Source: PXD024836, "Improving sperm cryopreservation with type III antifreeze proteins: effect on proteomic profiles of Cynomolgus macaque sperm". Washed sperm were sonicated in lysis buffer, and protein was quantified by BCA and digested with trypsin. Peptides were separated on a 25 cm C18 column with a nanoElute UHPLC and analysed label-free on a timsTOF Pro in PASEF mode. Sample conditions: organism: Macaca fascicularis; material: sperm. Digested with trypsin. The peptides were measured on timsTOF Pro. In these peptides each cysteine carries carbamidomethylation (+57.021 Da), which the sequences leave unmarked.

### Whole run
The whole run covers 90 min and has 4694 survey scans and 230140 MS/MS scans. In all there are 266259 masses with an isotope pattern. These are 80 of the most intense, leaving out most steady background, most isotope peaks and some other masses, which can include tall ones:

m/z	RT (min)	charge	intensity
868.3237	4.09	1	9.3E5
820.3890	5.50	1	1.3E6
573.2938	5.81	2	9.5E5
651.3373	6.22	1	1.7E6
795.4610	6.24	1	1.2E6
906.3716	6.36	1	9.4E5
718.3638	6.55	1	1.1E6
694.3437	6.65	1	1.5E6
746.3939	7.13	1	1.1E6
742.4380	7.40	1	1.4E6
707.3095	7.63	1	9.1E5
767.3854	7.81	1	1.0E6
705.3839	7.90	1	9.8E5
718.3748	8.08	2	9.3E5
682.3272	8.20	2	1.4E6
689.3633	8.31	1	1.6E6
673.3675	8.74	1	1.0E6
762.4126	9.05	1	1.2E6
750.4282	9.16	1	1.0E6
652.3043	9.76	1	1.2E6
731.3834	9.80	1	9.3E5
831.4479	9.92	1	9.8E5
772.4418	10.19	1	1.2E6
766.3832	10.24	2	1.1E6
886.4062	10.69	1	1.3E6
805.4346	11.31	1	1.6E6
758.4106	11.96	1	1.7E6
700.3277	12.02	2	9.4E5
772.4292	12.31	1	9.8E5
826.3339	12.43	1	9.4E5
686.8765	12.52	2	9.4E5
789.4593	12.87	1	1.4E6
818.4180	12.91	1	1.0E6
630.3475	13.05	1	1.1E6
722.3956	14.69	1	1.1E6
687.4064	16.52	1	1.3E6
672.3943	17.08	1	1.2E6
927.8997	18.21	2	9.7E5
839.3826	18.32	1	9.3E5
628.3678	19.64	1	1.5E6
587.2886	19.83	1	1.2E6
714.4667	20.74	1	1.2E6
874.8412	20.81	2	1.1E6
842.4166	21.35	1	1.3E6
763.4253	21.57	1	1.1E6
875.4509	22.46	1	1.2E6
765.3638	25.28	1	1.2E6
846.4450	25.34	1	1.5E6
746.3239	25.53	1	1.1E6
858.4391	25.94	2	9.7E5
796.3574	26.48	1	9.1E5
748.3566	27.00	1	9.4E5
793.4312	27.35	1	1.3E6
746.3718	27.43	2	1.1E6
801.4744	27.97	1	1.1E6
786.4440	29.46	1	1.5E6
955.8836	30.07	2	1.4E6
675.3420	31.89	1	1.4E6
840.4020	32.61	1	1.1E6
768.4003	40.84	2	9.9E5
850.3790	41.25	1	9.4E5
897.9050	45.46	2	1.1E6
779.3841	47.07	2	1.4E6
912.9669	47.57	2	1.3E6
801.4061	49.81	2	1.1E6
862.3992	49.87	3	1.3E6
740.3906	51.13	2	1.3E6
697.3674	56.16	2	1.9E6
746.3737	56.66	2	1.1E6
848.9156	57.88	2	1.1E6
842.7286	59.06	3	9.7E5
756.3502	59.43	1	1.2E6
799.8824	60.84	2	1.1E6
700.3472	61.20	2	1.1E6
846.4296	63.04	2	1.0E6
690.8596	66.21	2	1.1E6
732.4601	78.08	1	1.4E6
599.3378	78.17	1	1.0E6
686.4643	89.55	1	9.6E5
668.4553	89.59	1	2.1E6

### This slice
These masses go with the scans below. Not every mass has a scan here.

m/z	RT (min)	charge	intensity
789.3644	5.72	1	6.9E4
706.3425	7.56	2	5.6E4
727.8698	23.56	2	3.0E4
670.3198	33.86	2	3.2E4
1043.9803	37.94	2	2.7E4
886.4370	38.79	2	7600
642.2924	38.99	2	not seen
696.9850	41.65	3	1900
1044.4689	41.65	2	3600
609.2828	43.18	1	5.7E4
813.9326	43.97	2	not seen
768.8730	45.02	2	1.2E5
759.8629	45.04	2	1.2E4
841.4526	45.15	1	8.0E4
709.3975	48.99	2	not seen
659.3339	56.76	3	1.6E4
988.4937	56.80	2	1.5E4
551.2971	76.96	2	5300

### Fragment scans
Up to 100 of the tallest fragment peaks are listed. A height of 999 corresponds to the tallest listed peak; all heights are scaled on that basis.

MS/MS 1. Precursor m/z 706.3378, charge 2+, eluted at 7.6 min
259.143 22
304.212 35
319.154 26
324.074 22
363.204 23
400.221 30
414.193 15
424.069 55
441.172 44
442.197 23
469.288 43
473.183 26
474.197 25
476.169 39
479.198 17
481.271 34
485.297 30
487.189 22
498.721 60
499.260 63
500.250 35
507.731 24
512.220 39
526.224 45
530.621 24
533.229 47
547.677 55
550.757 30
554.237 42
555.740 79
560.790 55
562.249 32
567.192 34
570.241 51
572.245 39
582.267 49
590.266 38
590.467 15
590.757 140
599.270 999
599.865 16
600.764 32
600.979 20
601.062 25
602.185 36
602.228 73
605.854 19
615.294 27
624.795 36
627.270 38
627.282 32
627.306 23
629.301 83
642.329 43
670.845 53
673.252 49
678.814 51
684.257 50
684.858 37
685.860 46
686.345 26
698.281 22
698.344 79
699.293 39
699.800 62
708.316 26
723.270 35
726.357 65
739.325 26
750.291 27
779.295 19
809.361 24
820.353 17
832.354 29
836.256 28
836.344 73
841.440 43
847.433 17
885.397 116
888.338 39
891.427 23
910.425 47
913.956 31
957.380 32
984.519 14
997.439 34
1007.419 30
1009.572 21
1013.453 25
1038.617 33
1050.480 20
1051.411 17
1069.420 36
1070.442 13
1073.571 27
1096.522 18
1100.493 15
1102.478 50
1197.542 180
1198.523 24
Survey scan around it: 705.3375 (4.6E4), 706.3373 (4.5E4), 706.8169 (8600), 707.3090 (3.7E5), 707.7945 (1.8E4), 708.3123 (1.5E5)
Possible sequences: {"TIPSQEQEHSQK": 0.99}
Fragment assignments:
  599.270 y10(2+)
  1197.542 y10
  590.757 y10-NH3(2+)
  885.397 y7
  499.260 y4
  498.721 y8-NH3(2+)
  699.293 int. PSQEQE
  590.266 y10-H2O(2+)
  550.757 y9(2+)
  739.325 y6-NH3
  1013.453 y8
  1050.480 b9
  1100.493 y9

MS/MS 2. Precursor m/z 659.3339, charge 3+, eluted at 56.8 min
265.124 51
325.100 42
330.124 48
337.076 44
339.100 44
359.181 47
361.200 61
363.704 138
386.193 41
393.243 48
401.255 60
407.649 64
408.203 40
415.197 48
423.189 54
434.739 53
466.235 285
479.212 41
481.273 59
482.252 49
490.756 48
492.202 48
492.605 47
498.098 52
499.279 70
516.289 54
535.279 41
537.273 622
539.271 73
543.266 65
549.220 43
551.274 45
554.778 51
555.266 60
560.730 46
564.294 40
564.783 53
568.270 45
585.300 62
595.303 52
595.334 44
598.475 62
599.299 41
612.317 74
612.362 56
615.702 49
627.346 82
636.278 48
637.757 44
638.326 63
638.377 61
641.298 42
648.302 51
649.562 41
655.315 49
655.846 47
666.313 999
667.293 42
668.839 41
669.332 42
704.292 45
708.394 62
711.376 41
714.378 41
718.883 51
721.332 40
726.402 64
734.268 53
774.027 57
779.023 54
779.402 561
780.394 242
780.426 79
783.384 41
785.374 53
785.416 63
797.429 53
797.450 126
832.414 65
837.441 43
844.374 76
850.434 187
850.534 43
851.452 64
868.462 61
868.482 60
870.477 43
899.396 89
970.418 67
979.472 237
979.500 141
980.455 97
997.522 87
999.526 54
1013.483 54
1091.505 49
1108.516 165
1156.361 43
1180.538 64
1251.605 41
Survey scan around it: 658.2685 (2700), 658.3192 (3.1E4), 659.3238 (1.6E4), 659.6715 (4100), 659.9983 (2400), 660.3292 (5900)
Possible sequences: {"IVATNLNAAEEALEAYQR": 0.99}
Fragment assignments:
  666.313 y5
  537.273 y4
  779.402 y6
  466.235 y3
  979.472 y8
  850.434 y7
  1108.516 y9
  979.500 b10-H2O
  797.450 b8
  997.522 b10
  780.426 b8-NH3
  499.279 b5
  832.414 y7-H2O
  851.452 b9-NH3
  726.402 b7
  708.394 b7-H2O
  868.482 b9
  481.273 b5-H2O
  612.362 b6
  648.302 y5-H2O
  482.252 b5-NH3
  1091.505 y9-NH3
  330.124 int. AEE
  492.202 int. EAYQ
  595.334 b6-NH3

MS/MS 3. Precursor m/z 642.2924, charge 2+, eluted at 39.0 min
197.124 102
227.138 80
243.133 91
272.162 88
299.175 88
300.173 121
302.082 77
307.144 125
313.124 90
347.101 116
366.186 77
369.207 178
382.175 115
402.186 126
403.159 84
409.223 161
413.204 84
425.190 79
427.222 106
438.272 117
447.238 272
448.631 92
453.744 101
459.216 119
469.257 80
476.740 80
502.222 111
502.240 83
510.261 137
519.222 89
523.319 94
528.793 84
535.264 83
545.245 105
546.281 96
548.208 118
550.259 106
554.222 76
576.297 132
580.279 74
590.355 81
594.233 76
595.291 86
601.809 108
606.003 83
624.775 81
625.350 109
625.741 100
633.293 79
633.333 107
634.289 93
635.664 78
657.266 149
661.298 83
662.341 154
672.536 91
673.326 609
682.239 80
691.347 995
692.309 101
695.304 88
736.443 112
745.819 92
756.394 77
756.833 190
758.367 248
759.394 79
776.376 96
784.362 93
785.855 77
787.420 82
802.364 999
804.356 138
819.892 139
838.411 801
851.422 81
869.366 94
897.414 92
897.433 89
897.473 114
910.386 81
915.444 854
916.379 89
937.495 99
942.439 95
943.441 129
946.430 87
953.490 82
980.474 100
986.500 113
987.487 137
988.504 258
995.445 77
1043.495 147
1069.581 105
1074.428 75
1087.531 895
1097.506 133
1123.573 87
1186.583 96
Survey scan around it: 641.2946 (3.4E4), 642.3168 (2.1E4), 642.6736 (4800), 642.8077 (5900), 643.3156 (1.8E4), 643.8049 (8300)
Possible sequences: {"GECVFPFHYK": 0.98}
Fragment assignments:
  691.347 y5
  838.411 y6
  447.238 y3
  1097.506 y8
  347.101 b3
  937.495 y7
  469.257 y7(2+)
  633.293 precursor-H2O(2+)

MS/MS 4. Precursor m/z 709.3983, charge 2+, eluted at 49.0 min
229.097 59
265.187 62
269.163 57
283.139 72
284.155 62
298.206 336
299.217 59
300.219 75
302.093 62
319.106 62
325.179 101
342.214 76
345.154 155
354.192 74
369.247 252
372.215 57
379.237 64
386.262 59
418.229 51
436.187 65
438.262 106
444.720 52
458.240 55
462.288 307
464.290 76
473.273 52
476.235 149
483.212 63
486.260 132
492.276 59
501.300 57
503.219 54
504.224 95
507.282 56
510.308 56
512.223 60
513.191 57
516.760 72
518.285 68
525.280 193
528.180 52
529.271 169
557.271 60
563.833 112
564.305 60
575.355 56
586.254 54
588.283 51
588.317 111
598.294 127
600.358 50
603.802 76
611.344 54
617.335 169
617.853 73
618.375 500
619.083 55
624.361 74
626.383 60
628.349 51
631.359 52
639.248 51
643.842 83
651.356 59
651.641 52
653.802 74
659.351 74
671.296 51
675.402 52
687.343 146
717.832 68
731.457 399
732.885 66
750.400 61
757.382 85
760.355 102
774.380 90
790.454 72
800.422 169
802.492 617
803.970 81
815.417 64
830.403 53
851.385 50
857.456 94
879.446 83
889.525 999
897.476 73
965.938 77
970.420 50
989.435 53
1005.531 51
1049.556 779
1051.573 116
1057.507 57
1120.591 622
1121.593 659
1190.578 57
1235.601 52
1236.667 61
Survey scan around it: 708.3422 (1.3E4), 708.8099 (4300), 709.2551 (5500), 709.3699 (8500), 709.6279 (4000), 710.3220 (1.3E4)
Possible sequences: {"LALACSALGVTITK": 0.99}
Fragment assignments:
  889.525 y9
  1049.556 y10
  1121.593 y11 iso1
  1120.591 y11
  802.492 y8
  618.375 y6
  731.457 y7
  298.206 b3
  462.288 y4
  369.247 b4
  525.280 y10(2+)
  529.271 b5
  800.422 b8
  617.335 y12(2+)
  345.154 int. LAC
  687.343 b7
  598.294 b6-H2O
  857.456 b9
  659.351 a7
  516.760 y10-NH3(2+)
  319.106 int. ACS
  600.358 y6-H2O

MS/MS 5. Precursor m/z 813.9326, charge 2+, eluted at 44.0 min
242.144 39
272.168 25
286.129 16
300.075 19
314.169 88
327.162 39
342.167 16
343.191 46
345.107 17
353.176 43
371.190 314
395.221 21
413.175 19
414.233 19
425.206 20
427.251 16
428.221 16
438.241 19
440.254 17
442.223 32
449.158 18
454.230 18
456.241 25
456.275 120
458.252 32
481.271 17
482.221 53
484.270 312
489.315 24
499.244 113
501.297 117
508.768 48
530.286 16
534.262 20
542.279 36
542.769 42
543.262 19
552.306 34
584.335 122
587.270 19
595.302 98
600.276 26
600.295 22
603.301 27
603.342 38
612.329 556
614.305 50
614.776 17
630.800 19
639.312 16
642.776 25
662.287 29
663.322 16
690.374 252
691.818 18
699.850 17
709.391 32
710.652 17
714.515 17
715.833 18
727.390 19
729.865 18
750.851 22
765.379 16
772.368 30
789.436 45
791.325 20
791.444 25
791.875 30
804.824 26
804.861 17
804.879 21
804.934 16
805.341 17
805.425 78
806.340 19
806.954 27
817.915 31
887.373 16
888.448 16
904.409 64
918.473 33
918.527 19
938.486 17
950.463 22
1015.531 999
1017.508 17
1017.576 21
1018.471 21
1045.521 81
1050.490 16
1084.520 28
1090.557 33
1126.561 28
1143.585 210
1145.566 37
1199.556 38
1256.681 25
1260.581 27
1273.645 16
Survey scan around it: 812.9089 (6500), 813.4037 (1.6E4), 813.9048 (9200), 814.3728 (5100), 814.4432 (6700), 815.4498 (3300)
Possible sequences: {"LGAELQPEVSDTVLR": 0.99}
Fragment assignments:
  1015.531 y9
  612.329 b6
  371.190 b4
  484.270 b5
  690.374 y6
  1143.585 y10
  584.335 a6
  456.275 a5
  595.302 b6-NH3
  314.169 int. AEL
  805.425 precursor-NH3(2+)
  789.436 y7
  353.176 b4-H2O
  242.144 b3
  603.342 y5
  918.473 y8
  709.391 b7
  442.223 int. AELQ
  1126.561 y10-NH3
  1256.681 y11
  395.221 y7(2+)
  804.934 precursor-H2O(2+)

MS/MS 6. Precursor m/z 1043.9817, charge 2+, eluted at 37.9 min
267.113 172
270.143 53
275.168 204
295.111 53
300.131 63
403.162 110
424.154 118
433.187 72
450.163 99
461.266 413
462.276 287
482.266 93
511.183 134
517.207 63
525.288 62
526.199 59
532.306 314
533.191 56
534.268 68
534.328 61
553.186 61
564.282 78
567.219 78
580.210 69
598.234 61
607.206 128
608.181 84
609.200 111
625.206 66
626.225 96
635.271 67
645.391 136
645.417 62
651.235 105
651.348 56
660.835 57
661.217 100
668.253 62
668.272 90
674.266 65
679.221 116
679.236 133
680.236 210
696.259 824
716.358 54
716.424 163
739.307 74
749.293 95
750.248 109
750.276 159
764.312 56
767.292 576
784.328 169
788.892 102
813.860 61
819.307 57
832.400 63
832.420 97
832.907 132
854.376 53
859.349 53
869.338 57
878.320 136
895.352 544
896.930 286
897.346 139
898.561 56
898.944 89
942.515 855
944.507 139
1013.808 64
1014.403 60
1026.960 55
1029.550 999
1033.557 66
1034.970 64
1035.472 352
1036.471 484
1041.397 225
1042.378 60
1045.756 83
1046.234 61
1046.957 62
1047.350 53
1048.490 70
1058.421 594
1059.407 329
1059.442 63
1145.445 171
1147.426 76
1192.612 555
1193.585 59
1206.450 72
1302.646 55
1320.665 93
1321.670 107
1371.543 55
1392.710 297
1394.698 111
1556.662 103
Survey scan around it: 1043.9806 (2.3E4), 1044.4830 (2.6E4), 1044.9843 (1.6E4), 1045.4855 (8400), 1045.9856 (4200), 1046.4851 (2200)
Possible sequences: {"YMESNAAQYSPEALASVQK": 0.99}
Fragment assignments:
  1029.550 y10
  942.515 y9
  696.259 b6
  1058.421 b9
  767.292 b7
  1192.612 y11
  895.352 b8
  461.266 y4
  1035.472 precursor-NH3(2+)
  532.306 y5
  896.930 y17(2+)
  1041.397 b9-NH3
  275.168 y2
  267.113 a2
  1145.445 b10
  716.424 y7
  750.276 b7-NH3
  645.391 y6
  878.320 b8-NH3
  511.183 b4
  679.236 b6-NH3
  607.206 b5-H2O
  424.154 b3
  1321.670 y12 iso1
  788.892 y15(2+)
  832.420 y16(2+)
  749.293 b7-H2O
  1320.665 y12
  739.307 a7
  1034.970 precursor-H2O(2+)
  660.835 y12(2+)
  1302.646 y12-H2O
  1371.543 b12
  295.111 b2

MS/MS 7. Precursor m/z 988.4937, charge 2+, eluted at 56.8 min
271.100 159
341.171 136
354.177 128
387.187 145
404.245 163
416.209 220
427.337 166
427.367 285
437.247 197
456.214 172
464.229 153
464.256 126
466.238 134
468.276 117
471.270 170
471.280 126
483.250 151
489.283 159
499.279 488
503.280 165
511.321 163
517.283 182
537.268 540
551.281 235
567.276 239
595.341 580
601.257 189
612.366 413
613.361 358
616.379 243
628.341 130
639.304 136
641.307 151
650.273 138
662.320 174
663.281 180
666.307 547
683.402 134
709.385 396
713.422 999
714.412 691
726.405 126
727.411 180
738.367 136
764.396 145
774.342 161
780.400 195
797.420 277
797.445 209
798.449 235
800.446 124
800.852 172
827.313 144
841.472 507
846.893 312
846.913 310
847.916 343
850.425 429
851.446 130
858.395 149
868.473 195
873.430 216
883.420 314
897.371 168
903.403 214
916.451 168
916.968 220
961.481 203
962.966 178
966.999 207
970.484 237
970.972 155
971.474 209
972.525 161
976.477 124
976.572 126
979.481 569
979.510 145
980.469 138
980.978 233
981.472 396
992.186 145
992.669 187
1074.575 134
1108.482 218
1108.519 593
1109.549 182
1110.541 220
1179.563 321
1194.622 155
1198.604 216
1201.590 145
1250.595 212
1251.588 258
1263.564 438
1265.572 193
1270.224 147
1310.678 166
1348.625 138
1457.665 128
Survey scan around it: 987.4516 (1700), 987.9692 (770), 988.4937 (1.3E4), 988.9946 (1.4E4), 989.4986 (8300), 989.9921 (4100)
Same neutral mass as scan 2, at another charge and at about the same time. The peaks in common include that scan's b8, b9, y3, y4, y5, y7, y8 and y9.
Possible sequences: {"IVATNLNAAEEALEAYQR": 0.99}
Fragment assignments:
  1108.519 y9
  595.341 b6-NH3
  979.481 y8
  666.307 y5
  537.268 y4
  499.279 b5
  850.425 y7
  612.366 b6
  709.385 b7-NH3
  1179.563 y10
  846.913 y15(2+)
  1251.588 y11 iso1
  873.430 y16-H2O(2+)
  1250.595 y11
  797.445 b8
  961.481 y8-H2O
  868.473 b9
  1109.549 b11-NH3
  1310.678 b13
  979.510 precursor-H2O(2+)
  466.238 y3
  851.446 b9-NH3
  726.405 b7

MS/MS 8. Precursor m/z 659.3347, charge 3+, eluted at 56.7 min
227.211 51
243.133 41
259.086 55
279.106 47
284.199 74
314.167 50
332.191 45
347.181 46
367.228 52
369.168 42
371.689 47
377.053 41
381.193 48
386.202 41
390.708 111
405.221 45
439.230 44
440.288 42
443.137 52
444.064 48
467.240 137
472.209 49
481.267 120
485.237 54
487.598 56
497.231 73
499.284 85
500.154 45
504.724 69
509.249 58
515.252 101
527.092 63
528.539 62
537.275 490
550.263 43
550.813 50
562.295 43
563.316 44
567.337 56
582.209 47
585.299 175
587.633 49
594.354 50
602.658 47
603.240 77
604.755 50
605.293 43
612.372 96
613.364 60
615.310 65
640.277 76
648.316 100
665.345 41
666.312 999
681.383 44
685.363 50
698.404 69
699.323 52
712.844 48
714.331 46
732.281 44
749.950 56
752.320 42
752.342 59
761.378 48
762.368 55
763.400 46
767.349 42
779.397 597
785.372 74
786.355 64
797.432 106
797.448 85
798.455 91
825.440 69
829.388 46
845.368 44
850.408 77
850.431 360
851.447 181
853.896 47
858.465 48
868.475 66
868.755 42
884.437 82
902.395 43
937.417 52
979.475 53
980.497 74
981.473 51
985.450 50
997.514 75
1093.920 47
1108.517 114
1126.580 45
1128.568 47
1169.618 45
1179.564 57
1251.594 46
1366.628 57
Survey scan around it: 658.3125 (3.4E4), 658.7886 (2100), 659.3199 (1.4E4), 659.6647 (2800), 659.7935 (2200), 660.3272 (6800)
The same precursor as scan 2 and at about the same time. Recurring here: that scan's b9, b10, y4, y5, y6, y7, y8 and y9.
Possible sequences: {"IVATNLNAAEEALEAYQR": 0.99}
Fragment assignments:
  666.312 y5
  779.397 y6
  537.275 y4
  850.431 y7
  851.447 b9-NH3
  481.267 b5-H2O
  1108.517 y9
  648.316 y5-H2O
  612.372 b6
  499.284 b5
  797.448 b8
  997.514 b10
  980.497 b10-NH3
  284.199 b3
  868.475 b9
  1179.564 y10
  762.368 y6-NH3
  979.475 y8
  367.228 b4-H2O
  314.167 int. EAL
  594.354 b6-H2O
  381.193 y6-H2O(2+)
  761.378 y6-H2O
  1126.580 b11
  386.202 int. VATN
  243.133 int. LE

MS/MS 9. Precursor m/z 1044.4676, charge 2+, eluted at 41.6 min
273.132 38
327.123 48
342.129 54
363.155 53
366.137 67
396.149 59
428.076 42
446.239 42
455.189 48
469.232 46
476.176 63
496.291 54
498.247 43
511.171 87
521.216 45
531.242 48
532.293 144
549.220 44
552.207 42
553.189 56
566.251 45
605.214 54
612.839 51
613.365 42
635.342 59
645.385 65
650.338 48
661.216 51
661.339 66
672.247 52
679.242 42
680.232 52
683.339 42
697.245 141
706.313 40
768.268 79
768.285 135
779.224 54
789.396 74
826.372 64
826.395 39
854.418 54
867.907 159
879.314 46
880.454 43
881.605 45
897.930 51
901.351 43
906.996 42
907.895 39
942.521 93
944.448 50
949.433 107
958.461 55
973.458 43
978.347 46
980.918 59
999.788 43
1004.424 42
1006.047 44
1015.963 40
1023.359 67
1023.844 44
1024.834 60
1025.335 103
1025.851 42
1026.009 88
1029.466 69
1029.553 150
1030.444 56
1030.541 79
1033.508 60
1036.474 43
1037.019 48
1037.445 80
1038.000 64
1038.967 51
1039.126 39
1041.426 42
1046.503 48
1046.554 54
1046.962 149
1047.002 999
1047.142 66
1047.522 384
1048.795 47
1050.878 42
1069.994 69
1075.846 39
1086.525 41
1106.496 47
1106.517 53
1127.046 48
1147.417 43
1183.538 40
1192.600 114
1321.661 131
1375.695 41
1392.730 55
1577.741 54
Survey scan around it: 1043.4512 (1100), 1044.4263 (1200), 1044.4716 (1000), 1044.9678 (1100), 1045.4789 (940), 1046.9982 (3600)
Relative to scan 6, this peptide measures about 0.97 Da heavier. The peaks in common include scan 6's y6, y9, y10 and y11. Moved by the same mass, divided by the ion's charge: that scan's b6 to 697.245, y15(2+) to 789.396.
Possible sequences: {"YMESN(+0.98)AAQYSPEALASVQK": 0.60, "something else": 0.40}
Fragment assignments:
  1029.553 y10
  697.245 b6
  768.285 b7
  1192.600 y11
  942.521 y9
  789.396 y15(2+)
  645.385 y6
  879.314 b8-NH3
  679.242 b6-H2O

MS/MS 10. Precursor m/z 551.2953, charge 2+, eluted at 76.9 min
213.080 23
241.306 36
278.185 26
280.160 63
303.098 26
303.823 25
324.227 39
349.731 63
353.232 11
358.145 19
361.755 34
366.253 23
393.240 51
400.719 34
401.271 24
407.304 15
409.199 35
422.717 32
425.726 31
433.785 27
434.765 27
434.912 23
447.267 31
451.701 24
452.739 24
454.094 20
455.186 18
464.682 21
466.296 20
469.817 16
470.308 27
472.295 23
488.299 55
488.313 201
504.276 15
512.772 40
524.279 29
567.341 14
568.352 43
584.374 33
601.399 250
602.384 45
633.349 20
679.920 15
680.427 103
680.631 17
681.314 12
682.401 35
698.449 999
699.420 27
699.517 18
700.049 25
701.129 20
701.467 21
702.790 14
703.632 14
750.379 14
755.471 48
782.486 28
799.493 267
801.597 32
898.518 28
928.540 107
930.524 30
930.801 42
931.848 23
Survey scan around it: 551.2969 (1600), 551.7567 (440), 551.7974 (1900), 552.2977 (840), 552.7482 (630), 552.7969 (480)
Possible sequences: {"(+42.01)-METPLSLLR": 0.99}
Fragment assignments:
  698.449 y6
  799.493 y7
  601.399 y5
  488.313 y4
  928.540 y8
  349.731 y6(2+)
  584.374 y5-NH3
  470.308 y4-H2O
  303.098 b2

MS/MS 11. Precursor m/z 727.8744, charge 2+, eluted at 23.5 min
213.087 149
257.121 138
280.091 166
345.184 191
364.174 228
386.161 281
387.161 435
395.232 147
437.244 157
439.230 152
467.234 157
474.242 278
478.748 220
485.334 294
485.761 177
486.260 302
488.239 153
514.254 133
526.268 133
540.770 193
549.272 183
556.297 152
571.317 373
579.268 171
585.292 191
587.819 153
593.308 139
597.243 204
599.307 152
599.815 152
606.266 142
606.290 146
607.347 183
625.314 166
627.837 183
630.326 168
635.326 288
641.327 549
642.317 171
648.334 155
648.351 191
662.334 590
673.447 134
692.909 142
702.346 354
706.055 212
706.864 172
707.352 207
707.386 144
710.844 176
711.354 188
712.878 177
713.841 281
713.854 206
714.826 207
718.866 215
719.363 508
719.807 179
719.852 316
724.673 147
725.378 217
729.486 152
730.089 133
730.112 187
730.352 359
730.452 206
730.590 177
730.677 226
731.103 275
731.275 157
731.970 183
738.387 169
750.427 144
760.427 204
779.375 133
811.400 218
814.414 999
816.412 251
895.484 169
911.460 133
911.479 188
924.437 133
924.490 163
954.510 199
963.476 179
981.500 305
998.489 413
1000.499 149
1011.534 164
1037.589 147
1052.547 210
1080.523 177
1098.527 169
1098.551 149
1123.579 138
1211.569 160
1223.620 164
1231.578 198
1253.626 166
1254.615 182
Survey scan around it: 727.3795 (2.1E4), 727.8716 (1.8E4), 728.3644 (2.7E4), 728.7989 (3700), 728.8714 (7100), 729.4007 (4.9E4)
Possible sequences: {"GQEAVRPSVGPMAR": 0.65, "something else": 0.35}
Fragment assignments:
  814.414 y8
  641.327 b6
  719.363 precursor-NH3(2+)
  981.500 b10
  635.326 y12(2+)
  386.161 b4
  474.242 y4
  718.866 precursor-H2O(2+)
  1052.547 y10-NH3
  963.476 b10-H2O
  485.761 y9(2+)
  738.387 b7
  630.326 y6
  924.490 b9
  1123.579 y11-NH3

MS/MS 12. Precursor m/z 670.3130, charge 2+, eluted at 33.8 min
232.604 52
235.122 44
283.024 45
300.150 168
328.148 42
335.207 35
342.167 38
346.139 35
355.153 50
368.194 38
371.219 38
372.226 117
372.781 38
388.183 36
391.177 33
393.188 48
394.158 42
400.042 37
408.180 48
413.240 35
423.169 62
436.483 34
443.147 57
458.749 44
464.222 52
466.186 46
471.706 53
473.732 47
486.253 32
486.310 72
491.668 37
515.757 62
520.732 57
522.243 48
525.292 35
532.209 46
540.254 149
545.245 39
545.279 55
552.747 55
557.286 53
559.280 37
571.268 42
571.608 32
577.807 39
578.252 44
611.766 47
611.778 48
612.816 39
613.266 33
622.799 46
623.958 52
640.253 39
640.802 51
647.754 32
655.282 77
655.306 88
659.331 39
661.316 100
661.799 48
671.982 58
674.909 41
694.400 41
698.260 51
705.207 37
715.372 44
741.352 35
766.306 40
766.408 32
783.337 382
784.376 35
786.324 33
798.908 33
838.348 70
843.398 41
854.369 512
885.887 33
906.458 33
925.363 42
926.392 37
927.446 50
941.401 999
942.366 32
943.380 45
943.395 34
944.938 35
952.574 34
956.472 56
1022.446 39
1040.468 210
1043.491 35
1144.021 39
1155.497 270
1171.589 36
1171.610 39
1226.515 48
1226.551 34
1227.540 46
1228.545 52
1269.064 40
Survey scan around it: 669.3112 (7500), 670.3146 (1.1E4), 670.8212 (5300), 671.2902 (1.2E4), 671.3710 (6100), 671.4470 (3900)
Possible sequences: {"LADVSAQDFSMR": 0.99}
Fragment assignments:
  941.401 y8
  854.369 y7
  783.337 y6
  1155.497 y10
  1040.468 y9
  300.150 b3
  540.254 y4
  661.316 precursor-H2O(2+)
  655.282 y5
  520.732 y9(2+)
  557.286 b6
  661.799 precursor-NH3(2+)
  522.243 y4-H2O
  393.188 y3
  578.252 y10(2+)
  766.306 y6-NH3
  1022.446 y9-H2O
  1226.551 y11
  486.253 b5

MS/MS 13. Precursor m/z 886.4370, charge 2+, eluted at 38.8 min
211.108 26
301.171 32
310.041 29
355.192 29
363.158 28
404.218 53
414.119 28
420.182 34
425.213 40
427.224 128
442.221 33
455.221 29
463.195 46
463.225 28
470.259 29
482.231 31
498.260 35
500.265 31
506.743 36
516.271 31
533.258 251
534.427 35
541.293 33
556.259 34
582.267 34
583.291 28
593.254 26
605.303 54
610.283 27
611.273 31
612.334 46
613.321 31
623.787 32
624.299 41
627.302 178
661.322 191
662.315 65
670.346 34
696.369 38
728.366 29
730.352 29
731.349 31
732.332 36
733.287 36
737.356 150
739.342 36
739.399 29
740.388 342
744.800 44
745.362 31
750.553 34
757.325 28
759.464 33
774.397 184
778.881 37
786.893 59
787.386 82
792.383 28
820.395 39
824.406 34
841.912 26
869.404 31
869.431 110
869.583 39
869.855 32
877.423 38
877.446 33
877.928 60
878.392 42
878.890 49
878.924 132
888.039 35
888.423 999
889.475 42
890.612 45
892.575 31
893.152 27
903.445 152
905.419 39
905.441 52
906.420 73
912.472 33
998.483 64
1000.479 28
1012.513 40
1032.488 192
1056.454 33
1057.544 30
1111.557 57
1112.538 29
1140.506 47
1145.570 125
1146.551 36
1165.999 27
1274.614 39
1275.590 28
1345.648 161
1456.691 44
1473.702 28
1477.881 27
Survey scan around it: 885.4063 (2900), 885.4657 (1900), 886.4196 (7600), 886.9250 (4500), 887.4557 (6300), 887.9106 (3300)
Possible sequences: {"AQVQAEIEELQEQTR": 0.99}
Fragment assignments:
  740.388 b7
  533.258 y4
  1032.488 y8
  661.322 y5
  774.397 y6
  627.302 b6
  1345.648 y11
  903.445 y7
  737.356 y12(2+)
  427.224 b4
  1145.570 y9
  869.431 b8
  998.483 b9
  877.928 precursor-NH3(2+)
  786.893 y13(2+)
  1111.557 b10
  404.218 y3
  1456.691 y12-NH3
  1274.614 y10
  498.260 b5
  877.446 precursor-H2O(2+)
  1473.702 y12
  610.283 b6-NH3
  841.912 y14-H2O(2+)

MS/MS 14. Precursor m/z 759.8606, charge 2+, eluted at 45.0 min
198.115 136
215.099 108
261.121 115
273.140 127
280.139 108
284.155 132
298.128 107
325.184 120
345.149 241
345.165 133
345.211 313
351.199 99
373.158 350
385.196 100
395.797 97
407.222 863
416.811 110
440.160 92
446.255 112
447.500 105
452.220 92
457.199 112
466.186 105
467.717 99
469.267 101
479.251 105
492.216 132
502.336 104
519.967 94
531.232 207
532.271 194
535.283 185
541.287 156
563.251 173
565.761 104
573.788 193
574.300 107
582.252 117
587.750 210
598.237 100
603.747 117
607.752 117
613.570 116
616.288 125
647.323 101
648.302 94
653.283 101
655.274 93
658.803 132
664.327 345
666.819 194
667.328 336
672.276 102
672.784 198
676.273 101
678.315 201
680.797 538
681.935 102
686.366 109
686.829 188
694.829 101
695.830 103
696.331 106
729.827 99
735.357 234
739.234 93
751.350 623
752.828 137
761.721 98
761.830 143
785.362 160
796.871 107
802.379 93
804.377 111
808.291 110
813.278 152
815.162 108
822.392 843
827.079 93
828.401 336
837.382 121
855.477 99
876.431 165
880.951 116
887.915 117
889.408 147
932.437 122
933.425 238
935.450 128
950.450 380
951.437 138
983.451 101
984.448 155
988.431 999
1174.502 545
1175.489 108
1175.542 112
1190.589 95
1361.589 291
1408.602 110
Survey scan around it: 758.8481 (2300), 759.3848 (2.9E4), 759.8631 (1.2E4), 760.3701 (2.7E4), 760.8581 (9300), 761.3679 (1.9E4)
Possible sequences: {"WWT(-18.01)IQSAEQPYK": 0.90}
Fragment assignments:
  407.222 y3
  822.392 y7
  751.350 precursor-NH3(2+)
  950.450 y8
  373.158 b2
  664.327 y5
  933.425 y8-NH3
  735.357 y6
  532.271 y9(2+)
  573.788 y10(2+)
  535.283 y4
  984.448 b8
  345.165 a2
  932.437 y8-H2O
  325.184 int. T(-18.01)IQ
  804.377 y7-H2O

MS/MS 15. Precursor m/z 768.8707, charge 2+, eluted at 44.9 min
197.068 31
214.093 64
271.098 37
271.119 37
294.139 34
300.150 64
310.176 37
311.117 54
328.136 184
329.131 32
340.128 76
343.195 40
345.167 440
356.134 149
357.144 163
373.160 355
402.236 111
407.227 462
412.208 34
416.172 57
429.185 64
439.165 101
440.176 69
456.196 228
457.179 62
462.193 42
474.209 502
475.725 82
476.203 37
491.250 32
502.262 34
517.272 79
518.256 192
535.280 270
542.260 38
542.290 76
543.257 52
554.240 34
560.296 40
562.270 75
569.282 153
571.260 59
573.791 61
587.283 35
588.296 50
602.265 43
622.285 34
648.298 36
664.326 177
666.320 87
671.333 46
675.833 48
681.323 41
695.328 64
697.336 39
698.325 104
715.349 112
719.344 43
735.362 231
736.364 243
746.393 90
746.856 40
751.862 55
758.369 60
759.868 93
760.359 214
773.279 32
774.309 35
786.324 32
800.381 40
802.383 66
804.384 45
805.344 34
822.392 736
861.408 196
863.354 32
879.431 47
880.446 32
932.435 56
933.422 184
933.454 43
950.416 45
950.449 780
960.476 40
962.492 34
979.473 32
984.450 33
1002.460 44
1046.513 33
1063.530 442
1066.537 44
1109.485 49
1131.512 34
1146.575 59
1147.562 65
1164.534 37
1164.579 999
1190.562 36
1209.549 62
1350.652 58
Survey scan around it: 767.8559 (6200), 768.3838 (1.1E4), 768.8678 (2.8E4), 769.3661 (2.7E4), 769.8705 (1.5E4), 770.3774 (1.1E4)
Relative to scan 14, the neutral mass is about 18.02 Da heavier. The peaks in common include that scan's b2, y3, y4, y5, y6, y7 and y8. Moved by the same mass: that scan's b8 to 1002.460.
Possible sequences: {"WWTIQSAEQPYK": 0.99}
Fragment assignments:
  1164.579 y10
  950.449 y8
  822.392 y7
  474.209 b3
  407.227 y3
  1063.530 y9
  345.167 a2
  373.160 b2
  535.280 y4
  735.362 y6
  456.196 b3-H2O
  760.359 precursor-NH3(2+)
  518.256 y4-NH3
  933.422 y8-NH3
  664.326 y5
  569.282 b4-H2O
  715.349 b5
  698.325 b5-NH3
  759.868 precursor-H2O(2+)
  475.725 y8(2+)
  517.272 y4-H2O
  802.383 b6
  1147.562 y10-NH3
  1209.549 b10-H2O
  573.791 y10-H2O(2+)
  1146.575 y10-H2O
  1350.652 y11
  416.172 int. QSAE
  932.435 y8-H2O
  675.833 y11(2+)
  804.384 y7-H2O
  1002.460 b8
  343.195 int. TIQ
  697.336 b5-H2O
  310.176 y2
  1046.513 y9-NH3
  984.450 b8-H2O

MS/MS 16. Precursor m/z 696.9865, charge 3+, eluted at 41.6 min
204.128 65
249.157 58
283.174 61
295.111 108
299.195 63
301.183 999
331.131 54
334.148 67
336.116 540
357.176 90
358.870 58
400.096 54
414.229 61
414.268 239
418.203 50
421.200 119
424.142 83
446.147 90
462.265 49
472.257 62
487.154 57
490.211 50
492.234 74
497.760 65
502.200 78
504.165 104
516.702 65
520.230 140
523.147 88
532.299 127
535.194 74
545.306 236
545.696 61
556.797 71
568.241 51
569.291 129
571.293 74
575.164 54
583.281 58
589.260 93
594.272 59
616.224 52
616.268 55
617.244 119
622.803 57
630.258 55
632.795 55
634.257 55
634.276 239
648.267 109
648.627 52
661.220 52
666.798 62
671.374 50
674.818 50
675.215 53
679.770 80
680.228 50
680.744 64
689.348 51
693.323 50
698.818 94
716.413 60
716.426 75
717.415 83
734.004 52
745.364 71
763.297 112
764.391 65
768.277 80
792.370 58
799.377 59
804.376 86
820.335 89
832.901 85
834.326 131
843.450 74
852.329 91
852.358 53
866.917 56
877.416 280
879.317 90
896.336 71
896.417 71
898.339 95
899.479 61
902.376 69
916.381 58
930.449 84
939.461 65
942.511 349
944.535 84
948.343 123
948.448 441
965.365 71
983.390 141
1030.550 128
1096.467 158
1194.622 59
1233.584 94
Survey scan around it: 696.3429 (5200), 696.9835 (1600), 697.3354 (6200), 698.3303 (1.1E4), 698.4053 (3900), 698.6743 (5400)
Possible sequences: {"YMESN(+0.98)AAQYSPEALASVQK as its M+1 isotope": 0.35, "something else": 0.65}
Fragment assignments:
  942.511 y9
  532.299 y5
  295.111 b2
  879.317 b8-NH3
  832.901 y16(2+)
  424.142 b3
  768.277 b7
  716.426 y7
  896.336 b8
  414.229 y8-H2O(2+)
  680.228 b6-NH3

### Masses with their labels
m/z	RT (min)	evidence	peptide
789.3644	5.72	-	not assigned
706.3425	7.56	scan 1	TIPSQEQEHSQK
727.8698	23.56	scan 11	GQEAVRPSVGPMAR (uncertain)
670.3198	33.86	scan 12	LADVSAQDFSMR
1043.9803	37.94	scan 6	YMESNAAQYSPEALASVQK
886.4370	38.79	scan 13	AQVQAEIEELQEQTR
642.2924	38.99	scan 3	GECVFPFHYK
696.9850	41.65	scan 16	YMESN(+0.98)AAQYSPEALASVQK as its M+1 isotope (only a guess)
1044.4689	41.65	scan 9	YMESN(+0.98)AAQYSPEALASVQK (uncertain)
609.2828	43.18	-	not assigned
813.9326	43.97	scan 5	LGAELQPEVSDTVLR
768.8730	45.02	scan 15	WWTIQSAEQPYK
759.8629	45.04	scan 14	WWT(-18.01)IQSAEQPYK
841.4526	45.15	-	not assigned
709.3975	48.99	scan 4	LALACSALGVTITK
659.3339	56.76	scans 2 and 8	IVATNLNAAEEALEAYQR
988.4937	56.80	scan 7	IVATNLNAAEEALEAYQR
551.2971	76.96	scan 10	(+42.01)-METPLSLLR